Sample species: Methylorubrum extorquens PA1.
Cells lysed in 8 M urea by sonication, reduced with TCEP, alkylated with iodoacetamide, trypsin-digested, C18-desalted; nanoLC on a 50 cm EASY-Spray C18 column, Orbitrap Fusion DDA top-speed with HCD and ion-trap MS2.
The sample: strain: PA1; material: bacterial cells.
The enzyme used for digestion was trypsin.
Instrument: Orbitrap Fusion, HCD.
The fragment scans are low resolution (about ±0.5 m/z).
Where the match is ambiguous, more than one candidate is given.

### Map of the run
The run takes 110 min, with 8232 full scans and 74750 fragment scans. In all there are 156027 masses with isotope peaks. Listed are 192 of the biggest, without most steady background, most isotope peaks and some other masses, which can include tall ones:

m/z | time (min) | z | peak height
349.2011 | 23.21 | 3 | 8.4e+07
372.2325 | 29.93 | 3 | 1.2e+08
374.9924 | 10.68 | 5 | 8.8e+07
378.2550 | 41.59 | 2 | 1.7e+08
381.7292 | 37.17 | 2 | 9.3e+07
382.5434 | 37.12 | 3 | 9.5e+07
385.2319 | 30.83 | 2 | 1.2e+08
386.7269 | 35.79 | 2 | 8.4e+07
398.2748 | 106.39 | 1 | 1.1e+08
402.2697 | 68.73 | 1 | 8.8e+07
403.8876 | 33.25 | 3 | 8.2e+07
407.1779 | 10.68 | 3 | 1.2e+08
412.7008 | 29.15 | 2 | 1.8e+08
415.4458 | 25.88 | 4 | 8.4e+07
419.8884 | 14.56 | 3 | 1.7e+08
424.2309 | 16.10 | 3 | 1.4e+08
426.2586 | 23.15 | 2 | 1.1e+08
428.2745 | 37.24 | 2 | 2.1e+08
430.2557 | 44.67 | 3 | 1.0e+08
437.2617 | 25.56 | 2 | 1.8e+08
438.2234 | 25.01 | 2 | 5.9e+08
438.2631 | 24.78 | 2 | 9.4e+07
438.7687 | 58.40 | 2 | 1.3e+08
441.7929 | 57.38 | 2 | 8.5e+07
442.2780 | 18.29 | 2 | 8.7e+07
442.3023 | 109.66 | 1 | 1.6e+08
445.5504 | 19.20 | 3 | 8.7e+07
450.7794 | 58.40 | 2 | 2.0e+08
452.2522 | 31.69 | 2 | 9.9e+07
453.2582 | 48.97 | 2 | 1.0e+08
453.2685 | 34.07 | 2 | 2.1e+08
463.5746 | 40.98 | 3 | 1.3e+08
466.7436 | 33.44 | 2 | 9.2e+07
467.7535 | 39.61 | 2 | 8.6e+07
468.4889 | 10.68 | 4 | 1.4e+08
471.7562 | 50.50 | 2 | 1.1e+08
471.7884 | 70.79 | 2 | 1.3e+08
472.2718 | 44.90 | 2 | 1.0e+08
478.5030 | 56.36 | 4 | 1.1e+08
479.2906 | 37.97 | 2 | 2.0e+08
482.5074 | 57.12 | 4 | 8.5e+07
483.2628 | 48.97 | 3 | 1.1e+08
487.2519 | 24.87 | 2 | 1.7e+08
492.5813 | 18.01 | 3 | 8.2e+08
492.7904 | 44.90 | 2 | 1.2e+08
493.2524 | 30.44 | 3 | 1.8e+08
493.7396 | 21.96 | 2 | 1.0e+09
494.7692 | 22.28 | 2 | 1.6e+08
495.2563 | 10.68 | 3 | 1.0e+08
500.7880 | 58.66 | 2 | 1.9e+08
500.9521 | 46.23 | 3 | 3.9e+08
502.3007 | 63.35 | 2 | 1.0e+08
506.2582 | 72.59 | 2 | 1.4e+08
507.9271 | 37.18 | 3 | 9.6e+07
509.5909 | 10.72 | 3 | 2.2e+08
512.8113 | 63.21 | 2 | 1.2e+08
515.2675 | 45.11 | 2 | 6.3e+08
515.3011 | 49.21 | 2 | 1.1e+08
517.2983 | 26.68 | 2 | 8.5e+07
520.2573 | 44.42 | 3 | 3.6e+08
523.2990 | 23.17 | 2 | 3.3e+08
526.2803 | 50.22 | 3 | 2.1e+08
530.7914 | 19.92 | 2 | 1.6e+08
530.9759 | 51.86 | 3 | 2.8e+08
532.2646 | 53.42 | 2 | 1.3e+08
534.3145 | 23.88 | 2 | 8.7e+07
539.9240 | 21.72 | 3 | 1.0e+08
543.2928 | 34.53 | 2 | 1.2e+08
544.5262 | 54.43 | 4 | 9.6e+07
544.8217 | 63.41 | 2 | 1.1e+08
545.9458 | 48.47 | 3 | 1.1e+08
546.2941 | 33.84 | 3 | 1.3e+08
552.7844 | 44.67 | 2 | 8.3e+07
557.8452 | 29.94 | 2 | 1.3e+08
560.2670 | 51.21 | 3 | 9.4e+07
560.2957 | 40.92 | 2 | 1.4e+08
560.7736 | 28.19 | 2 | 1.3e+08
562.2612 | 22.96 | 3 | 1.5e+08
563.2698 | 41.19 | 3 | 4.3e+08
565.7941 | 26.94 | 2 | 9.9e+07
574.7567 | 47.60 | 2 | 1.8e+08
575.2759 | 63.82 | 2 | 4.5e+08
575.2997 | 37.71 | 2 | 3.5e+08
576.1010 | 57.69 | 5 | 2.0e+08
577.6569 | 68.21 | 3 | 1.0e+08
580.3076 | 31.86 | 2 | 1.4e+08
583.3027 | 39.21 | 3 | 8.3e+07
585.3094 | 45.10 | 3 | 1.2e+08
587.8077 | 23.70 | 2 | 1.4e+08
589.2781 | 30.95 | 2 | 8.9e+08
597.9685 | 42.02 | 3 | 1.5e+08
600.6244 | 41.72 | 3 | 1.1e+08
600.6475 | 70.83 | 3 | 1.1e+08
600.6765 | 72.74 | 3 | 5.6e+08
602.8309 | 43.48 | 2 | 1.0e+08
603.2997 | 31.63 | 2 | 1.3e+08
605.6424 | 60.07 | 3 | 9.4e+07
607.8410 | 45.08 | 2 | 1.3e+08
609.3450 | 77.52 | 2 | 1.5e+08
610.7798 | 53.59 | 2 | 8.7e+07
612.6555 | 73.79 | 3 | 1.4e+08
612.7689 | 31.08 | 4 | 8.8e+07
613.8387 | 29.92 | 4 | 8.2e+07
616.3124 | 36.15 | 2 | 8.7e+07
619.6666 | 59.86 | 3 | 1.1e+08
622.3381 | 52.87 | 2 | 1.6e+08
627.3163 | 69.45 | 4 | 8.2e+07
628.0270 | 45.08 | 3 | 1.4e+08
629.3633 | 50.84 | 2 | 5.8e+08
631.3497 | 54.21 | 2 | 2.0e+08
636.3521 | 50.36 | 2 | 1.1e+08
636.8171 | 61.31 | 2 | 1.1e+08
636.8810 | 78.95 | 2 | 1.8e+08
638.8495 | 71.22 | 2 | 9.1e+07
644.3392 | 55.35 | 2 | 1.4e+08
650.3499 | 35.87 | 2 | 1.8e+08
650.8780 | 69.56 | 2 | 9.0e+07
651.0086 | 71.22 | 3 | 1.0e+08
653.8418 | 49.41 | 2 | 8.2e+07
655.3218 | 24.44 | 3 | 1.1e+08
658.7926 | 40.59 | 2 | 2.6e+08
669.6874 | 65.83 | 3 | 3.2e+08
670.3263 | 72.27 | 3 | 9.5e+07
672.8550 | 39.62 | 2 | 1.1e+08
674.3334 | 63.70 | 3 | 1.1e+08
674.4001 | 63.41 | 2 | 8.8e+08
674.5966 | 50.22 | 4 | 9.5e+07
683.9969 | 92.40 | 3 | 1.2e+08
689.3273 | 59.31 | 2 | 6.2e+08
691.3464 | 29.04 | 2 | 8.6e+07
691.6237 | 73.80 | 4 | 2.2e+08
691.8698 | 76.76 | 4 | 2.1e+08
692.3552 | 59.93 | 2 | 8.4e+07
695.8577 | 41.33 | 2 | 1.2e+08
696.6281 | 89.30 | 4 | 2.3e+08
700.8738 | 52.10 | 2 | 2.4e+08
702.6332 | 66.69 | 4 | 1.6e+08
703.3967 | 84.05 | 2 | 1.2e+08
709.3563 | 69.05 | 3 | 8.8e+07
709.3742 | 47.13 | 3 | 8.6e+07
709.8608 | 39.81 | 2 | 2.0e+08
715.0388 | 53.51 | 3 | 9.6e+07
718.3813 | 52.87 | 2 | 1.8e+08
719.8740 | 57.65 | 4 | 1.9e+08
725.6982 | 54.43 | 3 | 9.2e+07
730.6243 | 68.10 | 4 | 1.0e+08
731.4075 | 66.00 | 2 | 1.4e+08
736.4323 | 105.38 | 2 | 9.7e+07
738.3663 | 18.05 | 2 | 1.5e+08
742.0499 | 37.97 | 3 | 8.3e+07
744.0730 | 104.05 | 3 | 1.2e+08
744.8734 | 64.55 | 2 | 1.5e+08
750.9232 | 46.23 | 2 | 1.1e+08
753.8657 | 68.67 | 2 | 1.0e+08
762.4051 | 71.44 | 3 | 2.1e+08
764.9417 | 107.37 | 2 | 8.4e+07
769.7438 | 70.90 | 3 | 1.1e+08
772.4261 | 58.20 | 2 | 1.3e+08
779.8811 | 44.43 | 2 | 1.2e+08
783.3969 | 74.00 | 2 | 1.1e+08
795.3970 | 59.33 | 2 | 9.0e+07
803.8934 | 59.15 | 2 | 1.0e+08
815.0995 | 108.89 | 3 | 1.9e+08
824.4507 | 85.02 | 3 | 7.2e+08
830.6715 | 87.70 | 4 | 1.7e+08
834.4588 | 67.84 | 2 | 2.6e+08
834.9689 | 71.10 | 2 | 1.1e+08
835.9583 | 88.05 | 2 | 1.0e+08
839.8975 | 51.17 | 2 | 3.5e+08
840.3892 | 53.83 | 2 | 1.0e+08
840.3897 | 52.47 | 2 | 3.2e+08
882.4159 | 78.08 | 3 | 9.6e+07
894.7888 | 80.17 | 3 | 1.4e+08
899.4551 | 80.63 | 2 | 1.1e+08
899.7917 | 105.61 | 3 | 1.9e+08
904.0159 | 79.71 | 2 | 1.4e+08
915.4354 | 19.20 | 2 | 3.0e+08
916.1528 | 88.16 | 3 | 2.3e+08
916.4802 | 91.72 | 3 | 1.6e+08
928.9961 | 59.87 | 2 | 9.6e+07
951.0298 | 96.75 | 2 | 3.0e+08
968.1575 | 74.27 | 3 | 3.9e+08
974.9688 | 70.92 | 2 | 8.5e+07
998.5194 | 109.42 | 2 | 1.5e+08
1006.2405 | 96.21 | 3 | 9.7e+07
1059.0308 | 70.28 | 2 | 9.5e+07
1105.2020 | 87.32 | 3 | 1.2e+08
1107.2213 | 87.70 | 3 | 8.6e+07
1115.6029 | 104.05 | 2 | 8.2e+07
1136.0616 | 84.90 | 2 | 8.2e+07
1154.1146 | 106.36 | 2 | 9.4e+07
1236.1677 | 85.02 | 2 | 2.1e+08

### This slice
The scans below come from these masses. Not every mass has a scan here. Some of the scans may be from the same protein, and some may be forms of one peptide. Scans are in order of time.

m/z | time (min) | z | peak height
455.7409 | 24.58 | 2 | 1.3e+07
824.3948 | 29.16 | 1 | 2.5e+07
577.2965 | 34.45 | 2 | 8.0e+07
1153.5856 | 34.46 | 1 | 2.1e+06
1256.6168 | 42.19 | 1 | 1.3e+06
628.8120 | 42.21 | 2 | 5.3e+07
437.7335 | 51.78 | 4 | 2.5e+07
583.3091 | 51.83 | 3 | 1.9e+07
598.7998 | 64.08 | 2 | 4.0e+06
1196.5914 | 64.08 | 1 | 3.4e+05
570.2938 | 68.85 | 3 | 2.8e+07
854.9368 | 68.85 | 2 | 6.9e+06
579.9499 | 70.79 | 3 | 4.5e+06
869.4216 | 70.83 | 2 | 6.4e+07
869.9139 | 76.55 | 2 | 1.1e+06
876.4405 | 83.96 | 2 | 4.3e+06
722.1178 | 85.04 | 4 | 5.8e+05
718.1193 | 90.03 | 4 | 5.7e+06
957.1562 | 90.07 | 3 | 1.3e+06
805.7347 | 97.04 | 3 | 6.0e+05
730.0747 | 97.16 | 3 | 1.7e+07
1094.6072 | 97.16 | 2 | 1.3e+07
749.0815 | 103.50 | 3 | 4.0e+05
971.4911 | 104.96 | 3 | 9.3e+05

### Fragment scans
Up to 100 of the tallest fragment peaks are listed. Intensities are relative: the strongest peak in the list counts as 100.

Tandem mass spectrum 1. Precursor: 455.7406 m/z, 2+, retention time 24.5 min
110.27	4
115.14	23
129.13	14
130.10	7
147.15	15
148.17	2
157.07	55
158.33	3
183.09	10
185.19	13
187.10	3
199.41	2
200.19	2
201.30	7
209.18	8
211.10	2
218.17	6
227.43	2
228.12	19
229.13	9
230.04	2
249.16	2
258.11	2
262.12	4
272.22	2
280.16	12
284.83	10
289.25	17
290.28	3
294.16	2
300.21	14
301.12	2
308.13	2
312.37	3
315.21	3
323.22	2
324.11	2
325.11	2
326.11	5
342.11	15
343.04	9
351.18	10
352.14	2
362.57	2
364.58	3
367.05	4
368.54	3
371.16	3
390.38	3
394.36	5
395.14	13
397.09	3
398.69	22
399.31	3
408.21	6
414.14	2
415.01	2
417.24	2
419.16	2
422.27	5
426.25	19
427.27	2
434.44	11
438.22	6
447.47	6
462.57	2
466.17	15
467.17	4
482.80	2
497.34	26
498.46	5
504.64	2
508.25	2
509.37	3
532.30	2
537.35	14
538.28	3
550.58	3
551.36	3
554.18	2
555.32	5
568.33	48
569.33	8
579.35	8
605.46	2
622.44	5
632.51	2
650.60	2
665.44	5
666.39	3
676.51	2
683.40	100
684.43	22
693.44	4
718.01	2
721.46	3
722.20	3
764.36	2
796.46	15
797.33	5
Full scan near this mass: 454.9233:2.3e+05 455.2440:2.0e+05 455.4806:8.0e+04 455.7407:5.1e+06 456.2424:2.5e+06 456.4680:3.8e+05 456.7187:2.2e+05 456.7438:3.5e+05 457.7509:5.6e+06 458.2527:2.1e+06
Likeliest peptide: (+43.01)-ALDAAHAAK, probability 0.70
Labelled peaks:
y(1)	147.15
y(2)	218.17
y(3)	289.25
y(4)	426.25
y(5)	497.34
y(6)	568.33
y(6)^2	284.83
y(7)	683.40
y(7)^2	342.11
y(8)	796.46
y(8)^2	398.69
b(1)	115.14
b(2)	228.12
b(4)	414.14
b(6)	622.44
b(7)	693.44
y(1)-18	129.13
y(3)-17	272.22
y(6)-17	551.36
b(3)-18	325.11
a(3)	315.21
y(4) iso1	427.27
y(5) iso1	498.46
y(6) iso1	569.33
y(7) iso1	684.43
y(8) iso1	797.33

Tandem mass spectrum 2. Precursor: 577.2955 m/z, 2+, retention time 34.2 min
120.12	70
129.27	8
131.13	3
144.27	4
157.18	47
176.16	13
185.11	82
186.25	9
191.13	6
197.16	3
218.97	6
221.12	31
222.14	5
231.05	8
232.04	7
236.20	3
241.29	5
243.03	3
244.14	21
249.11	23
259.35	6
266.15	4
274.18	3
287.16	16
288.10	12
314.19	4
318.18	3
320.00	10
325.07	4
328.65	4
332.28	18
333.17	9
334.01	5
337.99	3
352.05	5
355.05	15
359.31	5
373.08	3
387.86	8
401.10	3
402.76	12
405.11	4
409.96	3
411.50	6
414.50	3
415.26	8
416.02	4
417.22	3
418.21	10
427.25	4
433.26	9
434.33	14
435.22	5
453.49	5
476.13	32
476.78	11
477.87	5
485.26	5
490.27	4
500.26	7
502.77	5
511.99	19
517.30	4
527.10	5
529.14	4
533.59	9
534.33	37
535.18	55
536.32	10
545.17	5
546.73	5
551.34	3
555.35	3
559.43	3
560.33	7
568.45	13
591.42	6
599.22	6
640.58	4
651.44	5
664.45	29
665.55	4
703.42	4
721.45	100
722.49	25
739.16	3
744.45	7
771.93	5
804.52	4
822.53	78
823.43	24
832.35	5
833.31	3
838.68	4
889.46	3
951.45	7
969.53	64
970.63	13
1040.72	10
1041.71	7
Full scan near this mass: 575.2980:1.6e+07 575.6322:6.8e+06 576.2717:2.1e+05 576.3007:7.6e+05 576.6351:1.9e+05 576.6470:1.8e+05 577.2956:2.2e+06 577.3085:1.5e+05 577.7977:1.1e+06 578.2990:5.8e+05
Likeliest peptide: IAFTGETTTGR, probability 0.99
Labelled peaks:
y(4)	434.33
y(5)	535.18
y(6)	664.45
y(7)	721.45
y(8)	822.53
y(9)	969.53
y(10)	1040.72
b(2)	185.11
b(3)	332.28
b(4)	433.26
b(5)	490.27
y(8)-18^2	402.76
y(10)-18^2	511.99
b(3)-18	314.19
b(4)-18	415.26
a(2)	157.18
a(6)	591.42
p-18^2	568.45
F immonium	120.12
y(4) iso1	435.22
y(5) iso1	536.32
y(6) iso1	665.55
y(7) iso1	722.49
y(8) iso1	823.43
y(9) iso1	970.63
y(10) iso1	1041.71

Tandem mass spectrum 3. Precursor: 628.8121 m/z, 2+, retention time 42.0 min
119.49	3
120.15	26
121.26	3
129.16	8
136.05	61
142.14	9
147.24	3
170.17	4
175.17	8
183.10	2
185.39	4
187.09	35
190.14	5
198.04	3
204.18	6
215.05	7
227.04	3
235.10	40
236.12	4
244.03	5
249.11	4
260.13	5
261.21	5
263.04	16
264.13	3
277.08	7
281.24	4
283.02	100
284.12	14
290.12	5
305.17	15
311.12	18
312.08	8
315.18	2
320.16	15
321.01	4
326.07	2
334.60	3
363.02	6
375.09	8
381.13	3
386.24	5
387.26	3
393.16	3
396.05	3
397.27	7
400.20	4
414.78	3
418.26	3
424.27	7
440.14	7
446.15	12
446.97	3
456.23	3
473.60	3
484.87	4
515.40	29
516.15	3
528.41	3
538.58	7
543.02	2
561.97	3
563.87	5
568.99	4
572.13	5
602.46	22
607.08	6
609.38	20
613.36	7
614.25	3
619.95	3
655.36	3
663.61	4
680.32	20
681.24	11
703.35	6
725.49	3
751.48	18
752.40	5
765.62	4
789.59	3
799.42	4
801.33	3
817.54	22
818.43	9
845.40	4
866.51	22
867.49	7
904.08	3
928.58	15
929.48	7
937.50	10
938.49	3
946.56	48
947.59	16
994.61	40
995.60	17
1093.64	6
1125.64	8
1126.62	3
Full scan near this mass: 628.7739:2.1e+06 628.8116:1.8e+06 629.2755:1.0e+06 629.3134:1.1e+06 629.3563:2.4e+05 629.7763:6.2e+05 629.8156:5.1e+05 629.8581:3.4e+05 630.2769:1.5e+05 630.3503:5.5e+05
Likeliest peptide: YFENTSPITGK, probability 0.99
Labelled peaks:
y(1)	147.24
y(2)	204.18
y(3)	305.17
y(4)	418.26
y(5)	515.40
y(6)	602.46
y(8)	817.54
y(9)	946.56
b(2)	311.12
b(5)	655.36
y(1)-18	129.16
y(2)-17	187.09
y(9)-18	928.58
a(2)	283.02
F immonium	120.15
y(8) iso1	818.43
y(9) iso1	947.59

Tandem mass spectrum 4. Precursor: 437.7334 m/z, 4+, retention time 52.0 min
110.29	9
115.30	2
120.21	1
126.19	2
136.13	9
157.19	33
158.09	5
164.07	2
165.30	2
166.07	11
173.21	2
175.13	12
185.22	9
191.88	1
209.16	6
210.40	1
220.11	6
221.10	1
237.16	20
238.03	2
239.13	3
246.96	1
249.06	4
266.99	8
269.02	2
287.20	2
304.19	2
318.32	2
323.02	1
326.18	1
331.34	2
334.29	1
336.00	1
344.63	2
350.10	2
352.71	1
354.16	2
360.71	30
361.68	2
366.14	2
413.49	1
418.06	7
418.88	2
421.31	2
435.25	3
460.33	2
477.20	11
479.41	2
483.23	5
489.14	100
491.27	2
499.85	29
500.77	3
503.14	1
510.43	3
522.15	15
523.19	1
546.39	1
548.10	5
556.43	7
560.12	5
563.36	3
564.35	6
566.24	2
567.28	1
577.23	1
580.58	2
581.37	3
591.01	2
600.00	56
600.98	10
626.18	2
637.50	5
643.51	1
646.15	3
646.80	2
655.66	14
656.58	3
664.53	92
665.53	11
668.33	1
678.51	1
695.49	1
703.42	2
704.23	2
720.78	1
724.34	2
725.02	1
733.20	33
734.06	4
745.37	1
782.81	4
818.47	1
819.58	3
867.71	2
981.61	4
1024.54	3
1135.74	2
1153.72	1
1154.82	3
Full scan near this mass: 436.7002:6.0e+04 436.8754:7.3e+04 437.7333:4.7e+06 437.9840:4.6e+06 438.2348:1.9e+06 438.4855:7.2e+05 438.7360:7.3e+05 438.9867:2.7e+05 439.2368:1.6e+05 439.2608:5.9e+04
Likeliest peptide: ALVHESIYDRFIER, probability 0.99
Labelled peaks:
y(1)	175.13
y(2)	304.19
y(3)^2	209.16
y(4)	564.35
y(5)^2	360.71
y(7)^2	499.85
y(8)^2	556.43
y(9)^2	600.00
y(10)^2	664.53
y(11)^2	733.20
y(11)^3	489.14
y(12)^3	522.15
b(2)	185.22
b(6)	637.50
y(5)-17	703.42
a(2) or y(1)-18	157.19
y(10)-18^2 or y(10)-17^2	655.66
H immonium	110.29
Y immonium	136.13

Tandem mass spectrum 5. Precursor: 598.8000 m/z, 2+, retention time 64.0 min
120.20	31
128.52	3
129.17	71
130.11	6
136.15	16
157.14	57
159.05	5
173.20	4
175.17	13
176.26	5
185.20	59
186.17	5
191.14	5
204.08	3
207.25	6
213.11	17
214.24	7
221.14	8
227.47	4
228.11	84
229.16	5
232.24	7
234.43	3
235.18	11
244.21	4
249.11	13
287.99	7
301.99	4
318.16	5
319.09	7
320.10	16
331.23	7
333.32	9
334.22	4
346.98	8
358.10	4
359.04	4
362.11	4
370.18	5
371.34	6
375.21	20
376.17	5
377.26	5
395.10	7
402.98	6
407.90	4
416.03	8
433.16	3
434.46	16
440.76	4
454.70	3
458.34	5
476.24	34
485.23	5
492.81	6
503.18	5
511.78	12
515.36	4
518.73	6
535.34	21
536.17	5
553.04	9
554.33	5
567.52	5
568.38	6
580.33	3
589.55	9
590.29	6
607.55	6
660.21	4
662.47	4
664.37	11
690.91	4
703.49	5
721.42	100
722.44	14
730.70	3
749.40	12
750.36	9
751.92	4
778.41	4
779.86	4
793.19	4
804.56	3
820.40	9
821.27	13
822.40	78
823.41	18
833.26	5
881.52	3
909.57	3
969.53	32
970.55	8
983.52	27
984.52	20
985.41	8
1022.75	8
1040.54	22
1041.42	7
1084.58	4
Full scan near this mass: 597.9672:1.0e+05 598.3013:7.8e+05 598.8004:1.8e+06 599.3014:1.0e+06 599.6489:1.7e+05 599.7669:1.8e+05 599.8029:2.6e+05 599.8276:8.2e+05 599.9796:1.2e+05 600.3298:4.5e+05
Compared with scan 2, the neutral mass is about 43.01 Da heavier. The peaks in common include that scan's y(4), y(5), y(6), y(7), y(8), y(9) and y(10). Moved by the same mass: that scan's b(2) to 228.11, b(3) to 375.21, b(4) to 476.24.
Likeliest peptide: (+43.01)-IAFTGETTTGR, probability 0.90
Labelled peaks:
y(1)	175.17
y(2)	232.24
y(3)	333.32
y(4)	434.46
y(5)	535.34
y(6)	664.37
y(7)	721.42
y(8)	822.40
y(9)	969.53
y(10)	1040.54
b(1)	157.14
b(2)	228.11
b(3)	375.21
b(4)	476.24
b(6)	662.47
y(10)-18^2	511.78
b(4)-18	458.34
b(5)-18	515.36
a(1)	129.17
F immonium	120.20
b(3) iso1	376.17
y(5) iso1	536.17
y(7) iso1	722.44
y(8) iso1	823.41
y(9) iso1	970.55
y(10) iso1	1041.42

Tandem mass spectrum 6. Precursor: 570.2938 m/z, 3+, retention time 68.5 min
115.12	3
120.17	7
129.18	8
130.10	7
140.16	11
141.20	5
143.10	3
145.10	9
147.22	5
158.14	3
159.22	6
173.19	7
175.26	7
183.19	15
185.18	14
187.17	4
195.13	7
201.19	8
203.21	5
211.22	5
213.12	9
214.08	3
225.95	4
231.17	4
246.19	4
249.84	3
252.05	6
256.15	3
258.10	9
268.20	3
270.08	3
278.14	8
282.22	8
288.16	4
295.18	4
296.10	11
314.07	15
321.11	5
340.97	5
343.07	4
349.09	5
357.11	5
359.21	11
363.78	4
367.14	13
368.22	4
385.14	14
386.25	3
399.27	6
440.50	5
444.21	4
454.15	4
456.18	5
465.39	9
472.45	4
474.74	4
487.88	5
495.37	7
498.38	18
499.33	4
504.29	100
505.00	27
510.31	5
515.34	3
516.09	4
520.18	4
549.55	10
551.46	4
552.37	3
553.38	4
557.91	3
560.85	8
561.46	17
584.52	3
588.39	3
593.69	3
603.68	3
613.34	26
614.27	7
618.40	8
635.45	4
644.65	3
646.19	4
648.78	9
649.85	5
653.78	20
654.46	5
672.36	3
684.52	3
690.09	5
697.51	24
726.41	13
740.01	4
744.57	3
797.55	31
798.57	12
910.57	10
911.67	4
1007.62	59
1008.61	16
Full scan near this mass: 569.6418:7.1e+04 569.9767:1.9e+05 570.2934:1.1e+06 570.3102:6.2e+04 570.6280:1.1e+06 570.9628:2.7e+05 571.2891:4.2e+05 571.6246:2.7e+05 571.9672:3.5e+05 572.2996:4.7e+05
Likeliest peptide: ETTAADIPLAIDHWR, probability 0.99
Labelled peaks:
y(1)	175.26
y(3)	498.38
y(4)	613.34
y(5)	726.41
y(6)	797.55
y(7)	910.57
y(8)	1007.62
y(8)^2	504.29
y(9)^2	560.85
y(10)^2	618.40
y(11)^2	653.78
y(13)^2	740.01
b(2)	231.17
b(2)-18	213.12
a(2)	203.21
W immonium	159.22
y(3) iso1	499.33
y(4) iso1	614.27
y(6) iso1	798.57
y(7) iso1	911.67
y(8) iso1	1008.61

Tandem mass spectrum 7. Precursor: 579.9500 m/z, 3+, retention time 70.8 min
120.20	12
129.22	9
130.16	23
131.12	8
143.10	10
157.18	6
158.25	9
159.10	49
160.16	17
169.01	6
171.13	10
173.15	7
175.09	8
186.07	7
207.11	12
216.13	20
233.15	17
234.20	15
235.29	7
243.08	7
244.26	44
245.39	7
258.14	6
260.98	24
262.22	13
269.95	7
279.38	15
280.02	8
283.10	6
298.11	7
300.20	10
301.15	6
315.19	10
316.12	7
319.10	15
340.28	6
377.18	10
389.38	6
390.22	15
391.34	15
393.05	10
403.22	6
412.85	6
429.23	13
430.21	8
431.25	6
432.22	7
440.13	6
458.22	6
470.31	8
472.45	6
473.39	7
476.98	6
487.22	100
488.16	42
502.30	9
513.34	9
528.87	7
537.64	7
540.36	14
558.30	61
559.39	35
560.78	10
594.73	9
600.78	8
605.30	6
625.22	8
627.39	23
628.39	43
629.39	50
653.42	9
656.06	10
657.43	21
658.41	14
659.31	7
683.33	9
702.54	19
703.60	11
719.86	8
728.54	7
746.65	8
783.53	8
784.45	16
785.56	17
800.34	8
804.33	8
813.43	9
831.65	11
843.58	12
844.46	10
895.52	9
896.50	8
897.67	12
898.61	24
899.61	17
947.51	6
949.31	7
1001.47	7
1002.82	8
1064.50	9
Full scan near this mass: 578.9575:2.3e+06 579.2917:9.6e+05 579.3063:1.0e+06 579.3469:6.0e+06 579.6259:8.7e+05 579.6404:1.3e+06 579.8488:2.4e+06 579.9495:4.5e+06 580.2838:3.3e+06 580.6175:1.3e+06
Likeliest peptide: YDNFIGGQWVAPASGR, probability 0.99
Labelled peaks:
y(1)	175.09
y(3)	319.10
y(4)	390.22
y(5)	487.22
y(5)^2	244.26
y(6)	558.30
y(7)	657.43
y(8)	843.58
b(3)	393.05
b(5)	653.42
b(8)	895.52
y(1)-18	157.18
F immonium	120.20
W immonium	159.10
y(5) iso1	488.16

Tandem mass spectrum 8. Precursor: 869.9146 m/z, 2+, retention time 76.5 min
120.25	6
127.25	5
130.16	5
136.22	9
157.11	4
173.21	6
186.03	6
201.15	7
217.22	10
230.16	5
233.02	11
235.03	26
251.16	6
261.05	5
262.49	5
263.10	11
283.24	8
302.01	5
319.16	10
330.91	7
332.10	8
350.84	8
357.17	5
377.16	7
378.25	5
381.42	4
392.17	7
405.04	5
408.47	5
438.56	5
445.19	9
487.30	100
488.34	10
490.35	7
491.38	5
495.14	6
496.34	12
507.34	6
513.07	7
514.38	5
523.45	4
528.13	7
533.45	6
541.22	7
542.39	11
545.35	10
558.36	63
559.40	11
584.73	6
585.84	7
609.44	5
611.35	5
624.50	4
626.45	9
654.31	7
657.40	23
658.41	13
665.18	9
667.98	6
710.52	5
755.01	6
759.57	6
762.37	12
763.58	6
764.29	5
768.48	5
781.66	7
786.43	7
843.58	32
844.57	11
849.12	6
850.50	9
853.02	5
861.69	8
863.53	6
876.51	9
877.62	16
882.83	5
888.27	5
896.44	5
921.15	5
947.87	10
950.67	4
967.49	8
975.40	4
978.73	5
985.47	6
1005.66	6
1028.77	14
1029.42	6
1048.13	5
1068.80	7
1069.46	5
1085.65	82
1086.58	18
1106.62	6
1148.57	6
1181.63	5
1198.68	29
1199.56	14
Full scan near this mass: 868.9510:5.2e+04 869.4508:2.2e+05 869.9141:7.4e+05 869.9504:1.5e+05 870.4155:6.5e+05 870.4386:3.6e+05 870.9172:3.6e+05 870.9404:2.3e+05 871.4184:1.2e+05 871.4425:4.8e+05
Relative to scan 7, this peptide measures about 0.99 Da heavier. The peaks in common include scan 7's y(3), y(5), y(6), y(7) and y(8).
Likeliest peptide: YDN(+0.98)FIGGQWVAPASGR, probability 0.90
Labelled peaks:
y(3)	319.16
y(5)	487.30
y(6)	558.36
y(7)	657.40
y(8)	843.58
y(10)	1028.77
y(11)	1085.65
y(12)	1198.68
b(4)	541.22
b(5)	654.31
b(7)	768.48
b(8)	896.44
y(1)-18	157.11
b(2)-18	261.05
b(3)-17	377.16
a(2)	251.16
F immonium	120.25
y(5) iso1	488.34
y(6) iso1	559.40
y(8) iso1	844.57
y(11) iso1	1086.58
y(12) iso1	1199.56

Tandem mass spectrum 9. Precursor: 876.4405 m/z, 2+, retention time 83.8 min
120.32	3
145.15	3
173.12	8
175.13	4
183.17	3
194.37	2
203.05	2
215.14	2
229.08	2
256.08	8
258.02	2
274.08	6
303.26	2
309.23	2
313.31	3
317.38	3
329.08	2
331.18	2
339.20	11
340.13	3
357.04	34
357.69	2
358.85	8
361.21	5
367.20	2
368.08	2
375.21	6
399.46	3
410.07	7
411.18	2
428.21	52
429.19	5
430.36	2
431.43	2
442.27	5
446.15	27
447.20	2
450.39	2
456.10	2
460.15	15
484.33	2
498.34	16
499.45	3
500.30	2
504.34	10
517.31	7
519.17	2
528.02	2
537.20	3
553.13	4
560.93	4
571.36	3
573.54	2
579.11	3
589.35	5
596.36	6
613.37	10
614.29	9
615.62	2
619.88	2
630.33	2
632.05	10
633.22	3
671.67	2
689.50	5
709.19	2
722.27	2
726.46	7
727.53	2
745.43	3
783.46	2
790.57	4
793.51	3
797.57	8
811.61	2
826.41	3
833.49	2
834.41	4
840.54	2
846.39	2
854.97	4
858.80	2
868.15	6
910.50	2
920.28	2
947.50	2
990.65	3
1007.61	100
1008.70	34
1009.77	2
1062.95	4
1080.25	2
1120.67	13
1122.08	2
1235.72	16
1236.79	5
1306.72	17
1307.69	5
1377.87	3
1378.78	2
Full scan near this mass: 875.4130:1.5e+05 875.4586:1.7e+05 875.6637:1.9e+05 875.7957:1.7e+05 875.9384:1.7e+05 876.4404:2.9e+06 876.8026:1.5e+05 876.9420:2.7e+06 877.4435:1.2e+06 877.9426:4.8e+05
Compared with scan 6, the neutral mass is about 43.01 Da heavier. The peaks in common include that scan's y(1), y(3), y(4), y(5), y(6), y(8), y(8)^2 and y(9)^2. Moved by the same mass: that scan's b(2) to 274.08.
Likeliest peptide: (+43.01)-ETTAADIPLAIDHWR, probability 0.85
Labelled peaks:
y(1)	175.13
y(2)	361.21
y(3)	498.34
y(4)	613.37
y(5)	726.46
y(6)	797.57
y(8)	1007.61
y(8)^2	504.34
y(9)	1120.67
y(9)^2	560.93
y(10)	1235.72
y(11)	1306.72
y(12)	1377.87
y(12)^2	689.50
y(14)^2	790.57
b(1)	173.12
b(2)	274.08
b(3)	375.21
b(4)	446.15
b(5)	517.31
b(7)	745.43
y(4)-17	596.36
y(8)-17	990.65
b(2)-18	256.08
b(4)-18	428.21
a(1)	145.15
b(4) iso1	447.20
y(3) iso1	499.45
y(8) iso1	1008.70
y(11) iso1	1307.69
y(12) iso1	1378.78

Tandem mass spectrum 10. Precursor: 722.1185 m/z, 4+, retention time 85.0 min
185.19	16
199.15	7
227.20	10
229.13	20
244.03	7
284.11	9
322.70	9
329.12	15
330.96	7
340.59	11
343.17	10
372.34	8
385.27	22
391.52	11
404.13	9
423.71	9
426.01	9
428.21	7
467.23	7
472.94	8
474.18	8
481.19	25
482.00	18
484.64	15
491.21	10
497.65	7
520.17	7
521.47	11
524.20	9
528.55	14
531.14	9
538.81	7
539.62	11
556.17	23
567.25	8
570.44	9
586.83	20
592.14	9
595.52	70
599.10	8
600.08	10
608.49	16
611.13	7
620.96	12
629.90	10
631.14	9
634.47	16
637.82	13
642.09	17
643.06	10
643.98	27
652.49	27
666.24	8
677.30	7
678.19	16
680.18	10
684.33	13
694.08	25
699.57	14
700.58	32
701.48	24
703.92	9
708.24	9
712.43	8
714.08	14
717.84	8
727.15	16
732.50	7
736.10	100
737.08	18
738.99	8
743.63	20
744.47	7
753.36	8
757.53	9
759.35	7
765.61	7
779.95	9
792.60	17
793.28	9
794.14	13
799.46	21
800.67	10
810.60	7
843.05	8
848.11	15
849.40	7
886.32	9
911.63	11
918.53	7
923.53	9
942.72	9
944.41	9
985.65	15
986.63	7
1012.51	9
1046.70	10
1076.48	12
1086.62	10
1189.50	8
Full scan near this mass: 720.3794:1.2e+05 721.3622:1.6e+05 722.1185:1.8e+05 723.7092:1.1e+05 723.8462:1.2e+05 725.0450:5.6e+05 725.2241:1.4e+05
Likeliest peptide: IADRM(+15.99)EDNLDLIALAETWDNGKPIR, probability 0.99
Labelled peaks:
y(3)	385.27
y(5)	570.44
y(6)	684.33
y(7)	799.46
y(8)	985.65
y(9)	1086.62
y(10)^2	608.49
y(12)^2	700.58
y(13)^2	736.10
y(14)^2	792.60
y(15)^2	849.40
b(2)	185.19
b(6)	732.50
b(10)	1189.50
b(10)^2	595.52
b(8)-17	944.41
a(4)	428.21
p-18^4	717.84
y(8) iso1	986.63

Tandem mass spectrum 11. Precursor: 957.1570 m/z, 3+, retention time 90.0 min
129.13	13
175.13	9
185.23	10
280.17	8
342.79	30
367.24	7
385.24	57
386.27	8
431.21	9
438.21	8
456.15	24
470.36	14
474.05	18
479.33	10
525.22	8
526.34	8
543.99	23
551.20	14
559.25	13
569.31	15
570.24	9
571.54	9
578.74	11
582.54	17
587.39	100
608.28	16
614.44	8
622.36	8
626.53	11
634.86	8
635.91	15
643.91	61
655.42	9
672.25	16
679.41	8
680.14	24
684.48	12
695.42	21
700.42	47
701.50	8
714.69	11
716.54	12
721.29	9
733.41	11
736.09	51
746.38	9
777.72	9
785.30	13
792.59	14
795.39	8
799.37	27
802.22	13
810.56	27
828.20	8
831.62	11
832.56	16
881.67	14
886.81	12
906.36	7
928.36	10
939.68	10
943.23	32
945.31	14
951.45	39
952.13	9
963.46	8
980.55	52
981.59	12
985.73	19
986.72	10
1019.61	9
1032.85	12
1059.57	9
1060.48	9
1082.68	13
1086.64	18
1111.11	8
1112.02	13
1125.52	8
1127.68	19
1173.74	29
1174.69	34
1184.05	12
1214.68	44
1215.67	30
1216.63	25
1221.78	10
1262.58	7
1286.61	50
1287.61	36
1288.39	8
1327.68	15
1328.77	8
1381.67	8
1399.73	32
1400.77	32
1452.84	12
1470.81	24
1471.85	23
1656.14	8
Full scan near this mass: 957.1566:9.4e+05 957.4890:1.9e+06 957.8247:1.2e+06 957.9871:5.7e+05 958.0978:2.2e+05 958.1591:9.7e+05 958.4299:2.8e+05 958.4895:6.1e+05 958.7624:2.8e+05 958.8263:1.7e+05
Compared with scan 10, this peptide measures about 16.00 Da lighter. Shared peaks include that scan's b(2), y(3), y(6), y(7) and y(9).
Likeliest peptide: IADRMEDNLDLIALAETWDNGKPIR, probability 0.99
Labelled peaks:
y(1)	175.13
y(3)	385.24
y(6)	684.48
y(6)^2	342.79
y(7)	799.37
y(9)	1086.64
y(9)^2	543.99
y(10)	1215.67
y(16)^2	906.36
b(2)	185.23
b(4)	456.15
b(8)	945.31
b(15)^2	828.20
b(17)^2	943.23
y(3)-18	367.24
b(4)-18	438.21
b(5)-18	569.31
b(8)-17	928.36
b(5) or b(10)^2	587.39
b(11)^2 or y(11)^2	643.91
y(12)^2 or b(12)^2	700.42
y(13)^2 or b(13)^2	736.09
y(14)^2 or b(14)^2	792.59
b(11) or y(11)	1286.61
y(12) or b(12)	1399.73
y(13) or b(13)	1470.81
p-18^3	951.45
y(3) iso1	386.27
y(10) iso1	1216.63

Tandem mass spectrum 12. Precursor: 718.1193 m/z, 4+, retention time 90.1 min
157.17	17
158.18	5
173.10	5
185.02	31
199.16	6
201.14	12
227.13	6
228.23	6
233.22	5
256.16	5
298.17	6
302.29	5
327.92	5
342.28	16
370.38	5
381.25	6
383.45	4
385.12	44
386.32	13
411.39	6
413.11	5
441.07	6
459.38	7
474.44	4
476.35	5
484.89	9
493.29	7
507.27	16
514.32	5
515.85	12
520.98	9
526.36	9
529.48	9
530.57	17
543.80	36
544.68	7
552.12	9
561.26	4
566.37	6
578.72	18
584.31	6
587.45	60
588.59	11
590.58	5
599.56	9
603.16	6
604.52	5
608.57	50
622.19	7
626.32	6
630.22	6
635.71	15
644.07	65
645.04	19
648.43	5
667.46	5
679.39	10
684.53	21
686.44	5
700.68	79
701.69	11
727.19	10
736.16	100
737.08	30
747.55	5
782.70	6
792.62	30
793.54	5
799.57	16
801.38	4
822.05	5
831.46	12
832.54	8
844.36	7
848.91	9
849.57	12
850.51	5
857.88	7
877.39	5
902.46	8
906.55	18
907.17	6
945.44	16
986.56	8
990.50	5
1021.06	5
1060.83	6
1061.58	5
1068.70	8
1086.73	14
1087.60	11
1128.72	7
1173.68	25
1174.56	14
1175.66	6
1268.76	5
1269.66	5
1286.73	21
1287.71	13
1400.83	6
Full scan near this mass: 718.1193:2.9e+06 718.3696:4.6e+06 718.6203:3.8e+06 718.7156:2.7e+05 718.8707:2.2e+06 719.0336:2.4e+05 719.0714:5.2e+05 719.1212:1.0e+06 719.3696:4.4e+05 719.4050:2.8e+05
The same neutral mass as scan 11, in a different charge state and at about the same time. Shared peaks include that scan's b(2), b(8), y(3), y(6), y(7), y(9), y(9)^2 and y(16)^2.
Likeliest peptide: IADRMEDNLDLIALAETWDNGKPIR, probability 0.99
Labelled peaks:
y(3)	385.12
y(6)	684.53
y(7)	799.57
y(9)	1086.73
y(9)^2	543.80
y(10)^2	608.57
y(15)^2	848.91
y(16)^2	906.55
b(2)	185.02
b(5)	587.45
b(7)	831.46
b(8)	945.44
b(10)	1173.68
y(6)-17	667.46
a(2) or y(1)-18	157.17
b(11)^2 or y(11)^2	644.07
y(12)^2 or b(12)^2	700.68
b(13)-18^2 or y(13)-18^2	727.19
y(13)^2 or b(13)^2	736.16
y(14)^2 or b(14)^2	792.62
y(11) or b(11)	1286.73
y(3) iso1	386.32
b(5) iso1	588.59
b(7) iso1	832.54
y(9) iso1	1087.60
b(10) iso1	1174.56

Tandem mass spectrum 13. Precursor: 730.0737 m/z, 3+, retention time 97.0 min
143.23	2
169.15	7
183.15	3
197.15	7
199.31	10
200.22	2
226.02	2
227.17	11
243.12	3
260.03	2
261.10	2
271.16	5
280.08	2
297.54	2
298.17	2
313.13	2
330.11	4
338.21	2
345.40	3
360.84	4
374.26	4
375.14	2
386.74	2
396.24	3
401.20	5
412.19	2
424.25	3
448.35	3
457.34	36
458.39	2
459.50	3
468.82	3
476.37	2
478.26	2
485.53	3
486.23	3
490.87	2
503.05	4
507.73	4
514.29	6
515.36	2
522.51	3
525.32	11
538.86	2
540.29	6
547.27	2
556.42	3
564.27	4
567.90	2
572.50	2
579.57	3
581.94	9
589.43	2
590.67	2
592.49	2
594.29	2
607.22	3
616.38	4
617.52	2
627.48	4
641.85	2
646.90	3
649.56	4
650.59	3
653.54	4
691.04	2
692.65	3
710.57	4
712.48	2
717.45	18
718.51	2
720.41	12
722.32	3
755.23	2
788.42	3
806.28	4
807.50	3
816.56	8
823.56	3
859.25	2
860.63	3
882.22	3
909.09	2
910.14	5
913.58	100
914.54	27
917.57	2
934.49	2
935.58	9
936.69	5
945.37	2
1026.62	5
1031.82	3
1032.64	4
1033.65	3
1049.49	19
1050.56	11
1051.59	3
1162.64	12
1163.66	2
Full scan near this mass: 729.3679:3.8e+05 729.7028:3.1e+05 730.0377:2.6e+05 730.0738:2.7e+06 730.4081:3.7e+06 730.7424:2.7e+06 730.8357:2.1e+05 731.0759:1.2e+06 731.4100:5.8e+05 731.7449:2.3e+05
Likeliest peptide: LIMQYASQNLIPVTLELGGK, probability 0.99
Labelled peaks:
y(3)	261.10
y(4)	374.26
y(6)	616.38
y(7)	717.45
y(8)	816.56
y(9)	913.58
y(9)^2	457.34
y(10)	1026.62
y(12)^2	627.48
b(2)	227.17
b(6)	720.41
b(8)	935.58
b(9)	1049.49
b(9)^2	525.32
b(10)	1162.64
b(10)^2	581.94
a(2)	199.31
y(7) iso1	718.51
y(9) iso1	914.54
b(8) iso1	936.69
b(9) iso1	1050.56
b(10) iso1	1163.66

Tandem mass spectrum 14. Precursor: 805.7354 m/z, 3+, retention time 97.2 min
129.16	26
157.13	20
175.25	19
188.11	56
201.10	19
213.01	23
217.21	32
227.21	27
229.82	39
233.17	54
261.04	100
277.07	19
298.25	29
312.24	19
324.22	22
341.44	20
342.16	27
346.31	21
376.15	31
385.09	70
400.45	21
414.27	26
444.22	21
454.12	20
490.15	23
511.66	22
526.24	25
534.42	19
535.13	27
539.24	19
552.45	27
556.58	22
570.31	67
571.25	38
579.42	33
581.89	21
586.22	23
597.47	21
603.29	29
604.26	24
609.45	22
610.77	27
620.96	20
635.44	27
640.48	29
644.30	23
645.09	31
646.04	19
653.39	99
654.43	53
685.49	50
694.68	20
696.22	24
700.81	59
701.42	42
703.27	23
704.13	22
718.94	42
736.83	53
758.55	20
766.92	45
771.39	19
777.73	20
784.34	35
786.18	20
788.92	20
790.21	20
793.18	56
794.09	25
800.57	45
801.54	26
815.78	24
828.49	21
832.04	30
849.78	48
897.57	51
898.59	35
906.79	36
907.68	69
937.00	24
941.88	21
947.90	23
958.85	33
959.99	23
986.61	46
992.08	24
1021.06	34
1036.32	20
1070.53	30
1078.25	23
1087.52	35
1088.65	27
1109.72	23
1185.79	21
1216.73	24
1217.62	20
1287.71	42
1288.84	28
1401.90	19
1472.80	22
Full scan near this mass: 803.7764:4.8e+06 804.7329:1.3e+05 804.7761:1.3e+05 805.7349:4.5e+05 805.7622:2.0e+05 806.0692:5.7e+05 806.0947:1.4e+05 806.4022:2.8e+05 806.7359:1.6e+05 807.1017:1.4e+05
Relative to scan 11, this peptide measures about 454.26 Da lighter. Recurring here: that scan's y(1), y(3) and y(16)^2.
Likeliest peptide: MEDNLDLIALAETWDN(+0.98)GKPIR, probability 0.98
Labelled peaks:
y(1)	175.25
y(3)	385.09
y(5)	570.31
y(6)	685.49
y(7)	800.57
y(8)	986.61
y(9)	1087.52
y(10)	1216.73
y(11)	1287.71
y(11)^2	644.30
y(12)^2	700.81
y(13)^2	736.83
y(14)^2	793.18
y(15)^2	849.78
y(16)^2	906.79
y(19)^2	1078.25
b(2)	261.04
b(3)	376.15
b(4)	490.15
b(5)	603.29
y(1)-18	157.13
y(5)-18	552.45
b(5)-17	586.22
a(2)	233.17
y(7) iso1	801.54
y(9) iso1	1088.65
y(10) iso1	1217.62
y(11) iso1	1288.84

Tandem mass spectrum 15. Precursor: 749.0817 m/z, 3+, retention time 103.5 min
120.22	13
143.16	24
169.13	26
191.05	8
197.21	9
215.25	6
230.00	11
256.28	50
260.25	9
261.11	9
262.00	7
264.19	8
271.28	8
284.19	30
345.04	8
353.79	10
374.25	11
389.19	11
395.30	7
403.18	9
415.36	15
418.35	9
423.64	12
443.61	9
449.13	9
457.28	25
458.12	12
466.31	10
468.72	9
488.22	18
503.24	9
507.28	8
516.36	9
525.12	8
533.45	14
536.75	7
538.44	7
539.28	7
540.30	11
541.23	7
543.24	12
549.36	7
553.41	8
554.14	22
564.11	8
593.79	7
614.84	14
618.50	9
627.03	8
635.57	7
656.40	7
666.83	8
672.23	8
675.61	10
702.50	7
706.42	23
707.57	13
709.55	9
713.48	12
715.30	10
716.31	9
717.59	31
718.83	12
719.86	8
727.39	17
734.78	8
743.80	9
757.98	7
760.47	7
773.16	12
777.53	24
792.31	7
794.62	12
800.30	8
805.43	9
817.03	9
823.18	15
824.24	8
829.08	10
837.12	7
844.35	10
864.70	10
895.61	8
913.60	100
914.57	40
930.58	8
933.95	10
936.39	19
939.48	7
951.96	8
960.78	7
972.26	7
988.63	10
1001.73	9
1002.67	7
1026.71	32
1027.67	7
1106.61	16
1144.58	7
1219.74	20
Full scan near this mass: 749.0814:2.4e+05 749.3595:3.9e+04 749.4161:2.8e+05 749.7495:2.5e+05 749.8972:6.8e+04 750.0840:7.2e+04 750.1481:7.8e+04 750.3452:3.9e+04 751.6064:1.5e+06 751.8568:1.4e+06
Against scan 13, this peptide measures about 57.02 Da heavier. Recurring here: scan 13's y(3), y(4), y(7), y(9) and y(10). Moved by the same mass: that scan's b(2) to 284.19, b(6) to 777.53, b(9) to 1106.61, b(10) to 1219.74.
Likeliest peptide: (+57.02)-LIMQYASQNLIPVTLELGGK, probability 0.70
Labelled peaks:
y(3)	261.11
y(4)	374.25
y(5)	503.24
y(7)	717.59
y(9)	913.60
y(10)	1026.71
b(2)	284.19
b(3)	415.36
b(5)	706.42
b(6)	777.53
b(9)	1106.61
b(10)	1219.74
y(9)-18	895.61
b(6)-17	760.47
a(1)	143.16
a(2)	256.28
b(5) iso1	707.57
y(9) iso1	914.57
y(10) iso1	1027.67

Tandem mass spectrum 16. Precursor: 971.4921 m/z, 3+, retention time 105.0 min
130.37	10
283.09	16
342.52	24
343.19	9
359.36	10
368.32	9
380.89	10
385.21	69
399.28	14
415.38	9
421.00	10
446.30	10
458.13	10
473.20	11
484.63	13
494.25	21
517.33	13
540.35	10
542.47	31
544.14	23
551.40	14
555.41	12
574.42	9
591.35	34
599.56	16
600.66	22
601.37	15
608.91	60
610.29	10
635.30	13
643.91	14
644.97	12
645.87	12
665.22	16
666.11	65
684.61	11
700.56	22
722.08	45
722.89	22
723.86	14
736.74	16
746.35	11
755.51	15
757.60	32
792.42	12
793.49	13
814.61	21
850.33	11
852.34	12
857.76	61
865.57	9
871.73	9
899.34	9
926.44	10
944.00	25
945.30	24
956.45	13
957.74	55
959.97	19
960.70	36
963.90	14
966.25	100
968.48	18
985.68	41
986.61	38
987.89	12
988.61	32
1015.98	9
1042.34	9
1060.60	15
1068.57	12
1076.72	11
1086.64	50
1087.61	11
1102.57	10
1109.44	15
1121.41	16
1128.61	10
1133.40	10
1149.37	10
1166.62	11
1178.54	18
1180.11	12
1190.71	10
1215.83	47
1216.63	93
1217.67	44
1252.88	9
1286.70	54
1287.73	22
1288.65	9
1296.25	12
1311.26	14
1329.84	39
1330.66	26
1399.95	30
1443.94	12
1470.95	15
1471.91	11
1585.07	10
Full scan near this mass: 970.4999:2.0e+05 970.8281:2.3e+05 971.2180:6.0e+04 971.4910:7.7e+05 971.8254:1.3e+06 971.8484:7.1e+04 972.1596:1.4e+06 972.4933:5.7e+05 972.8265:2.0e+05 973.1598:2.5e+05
Against scan 11, this peptide measures about 43.01 Da heavier. Shared peaks include that scan's y(3), y(6), y(9), y(9)^2 and y(10). Shifted by that mass: that scan's b(8) to 988.61.
Likeliest peptide: (+43.01)-IADRMEDNLDLIALAETWDNGKPIR, probability 0.60
Labelled peaks:
y(3)	385.21
y(6)	684.61
y(8)	985.68
y(9)	1086.64
y(9)^2	544.14
y(10)	1215.83
y(11)	1286.70
y(12)	1399.95
y(12)^2	700.56
y(13)	1470.95
y(22)^3	857.76
b(8)	988.61
b(9)^2	551.40
b(10)	1216.63
b(11)	1329.84
b(12)^2	722.08
b(13)^2	757.60
y(3)-17	368.32
b(3) or y(6)^2	343.19
y(9) iso1	1087.61
b(10) iso1	1217.67
y(11) iso1	1287.73
b(11) iso1	1330.66
y(13) iso1	1471.91

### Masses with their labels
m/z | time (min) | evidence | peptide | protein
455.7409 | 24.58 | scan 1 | (+43.01)-ALDAAHAAK (uncertain) | aldA, if the peptide is right
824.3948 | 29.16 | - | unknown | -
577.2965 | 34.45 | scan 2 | IAFTGETTTGR | aldA
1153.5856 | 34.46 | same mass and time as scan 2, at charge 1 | IAFTGETTTGR | aldA
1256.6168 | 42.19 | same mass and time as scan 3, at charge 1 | YFENTSPITGK | aldA
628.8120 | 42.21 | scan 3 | YFENTSPITGK | aldA
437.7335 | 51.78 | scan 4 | ALVHESIYDRFIER | aldA
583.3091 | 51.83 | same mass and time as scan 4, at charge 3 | ALVHESIYDRFIER | aldA
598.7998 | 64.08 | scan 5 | (+43.01)-IAFTGETTTGR | aldA
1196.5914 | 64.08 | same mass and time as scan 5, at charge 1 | (+43.01)-IAFTGETTTGR | aldA
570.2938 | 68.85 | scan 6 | ETTAADIPLAIDHWR | aldA
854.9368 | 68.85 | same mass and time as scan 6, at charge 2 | ETTAADIPLAIDHWR | aldA
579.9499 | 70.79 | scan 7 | YDNFIGGQWVAPASGR | aldA
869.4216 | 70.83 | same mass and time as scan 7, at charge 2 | YDNFIGGQWVAPASGR | aldA
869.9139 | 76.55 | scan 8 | YDN(+0.98)FIGGQWVAPASGR | aldA
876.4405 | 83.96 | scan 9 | (+43.01)-ETTAADIPLAIDHWR | aldA
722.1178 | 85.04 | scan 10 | IADRM(+15.99)EDNLDLIALAETWDNGKPIR | aldA
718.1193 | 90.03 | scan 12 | IADRMEDNLDLIALAETWDNGKPIR | aldA
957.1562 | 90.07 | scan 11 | IADRMEDNLDLIALAETWDNGKPIR | aldA
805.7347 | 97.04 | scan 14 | MEDNLDLIALAETWDN(+0.98)GKPIR | aldA
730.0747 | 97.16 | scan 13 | LIMQYASQNLIPVTLELGGK | aldA
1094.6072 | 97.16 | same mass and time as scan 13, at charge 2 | LIMQYASQNLIPVTLELGGK | aldA
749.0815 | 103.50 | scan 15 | (+57.02)-LIMQYASQNLIPVTLELGGK (uncertain) | aldA, if the peptide is right
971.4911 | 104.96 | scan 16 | (+43.01)-IADRMEDNLDLIALAETWDNGKPIR (uncertain) | aldA, if the peptide is right

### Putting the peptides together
- Scans 2, 3, 4, 5, 6, 7, 8, 9, 10, 11, 12, 13 and 14: 8 peptides of Aldehyde dehydrogenase (aldA, A0A1S1P1Q5, Methylorubrum extorquens). These scans cover residues 20-46, 88-127, 237-267 and 308-321 of its 507 residues. Scans 1, 15 and 16 may belong here too.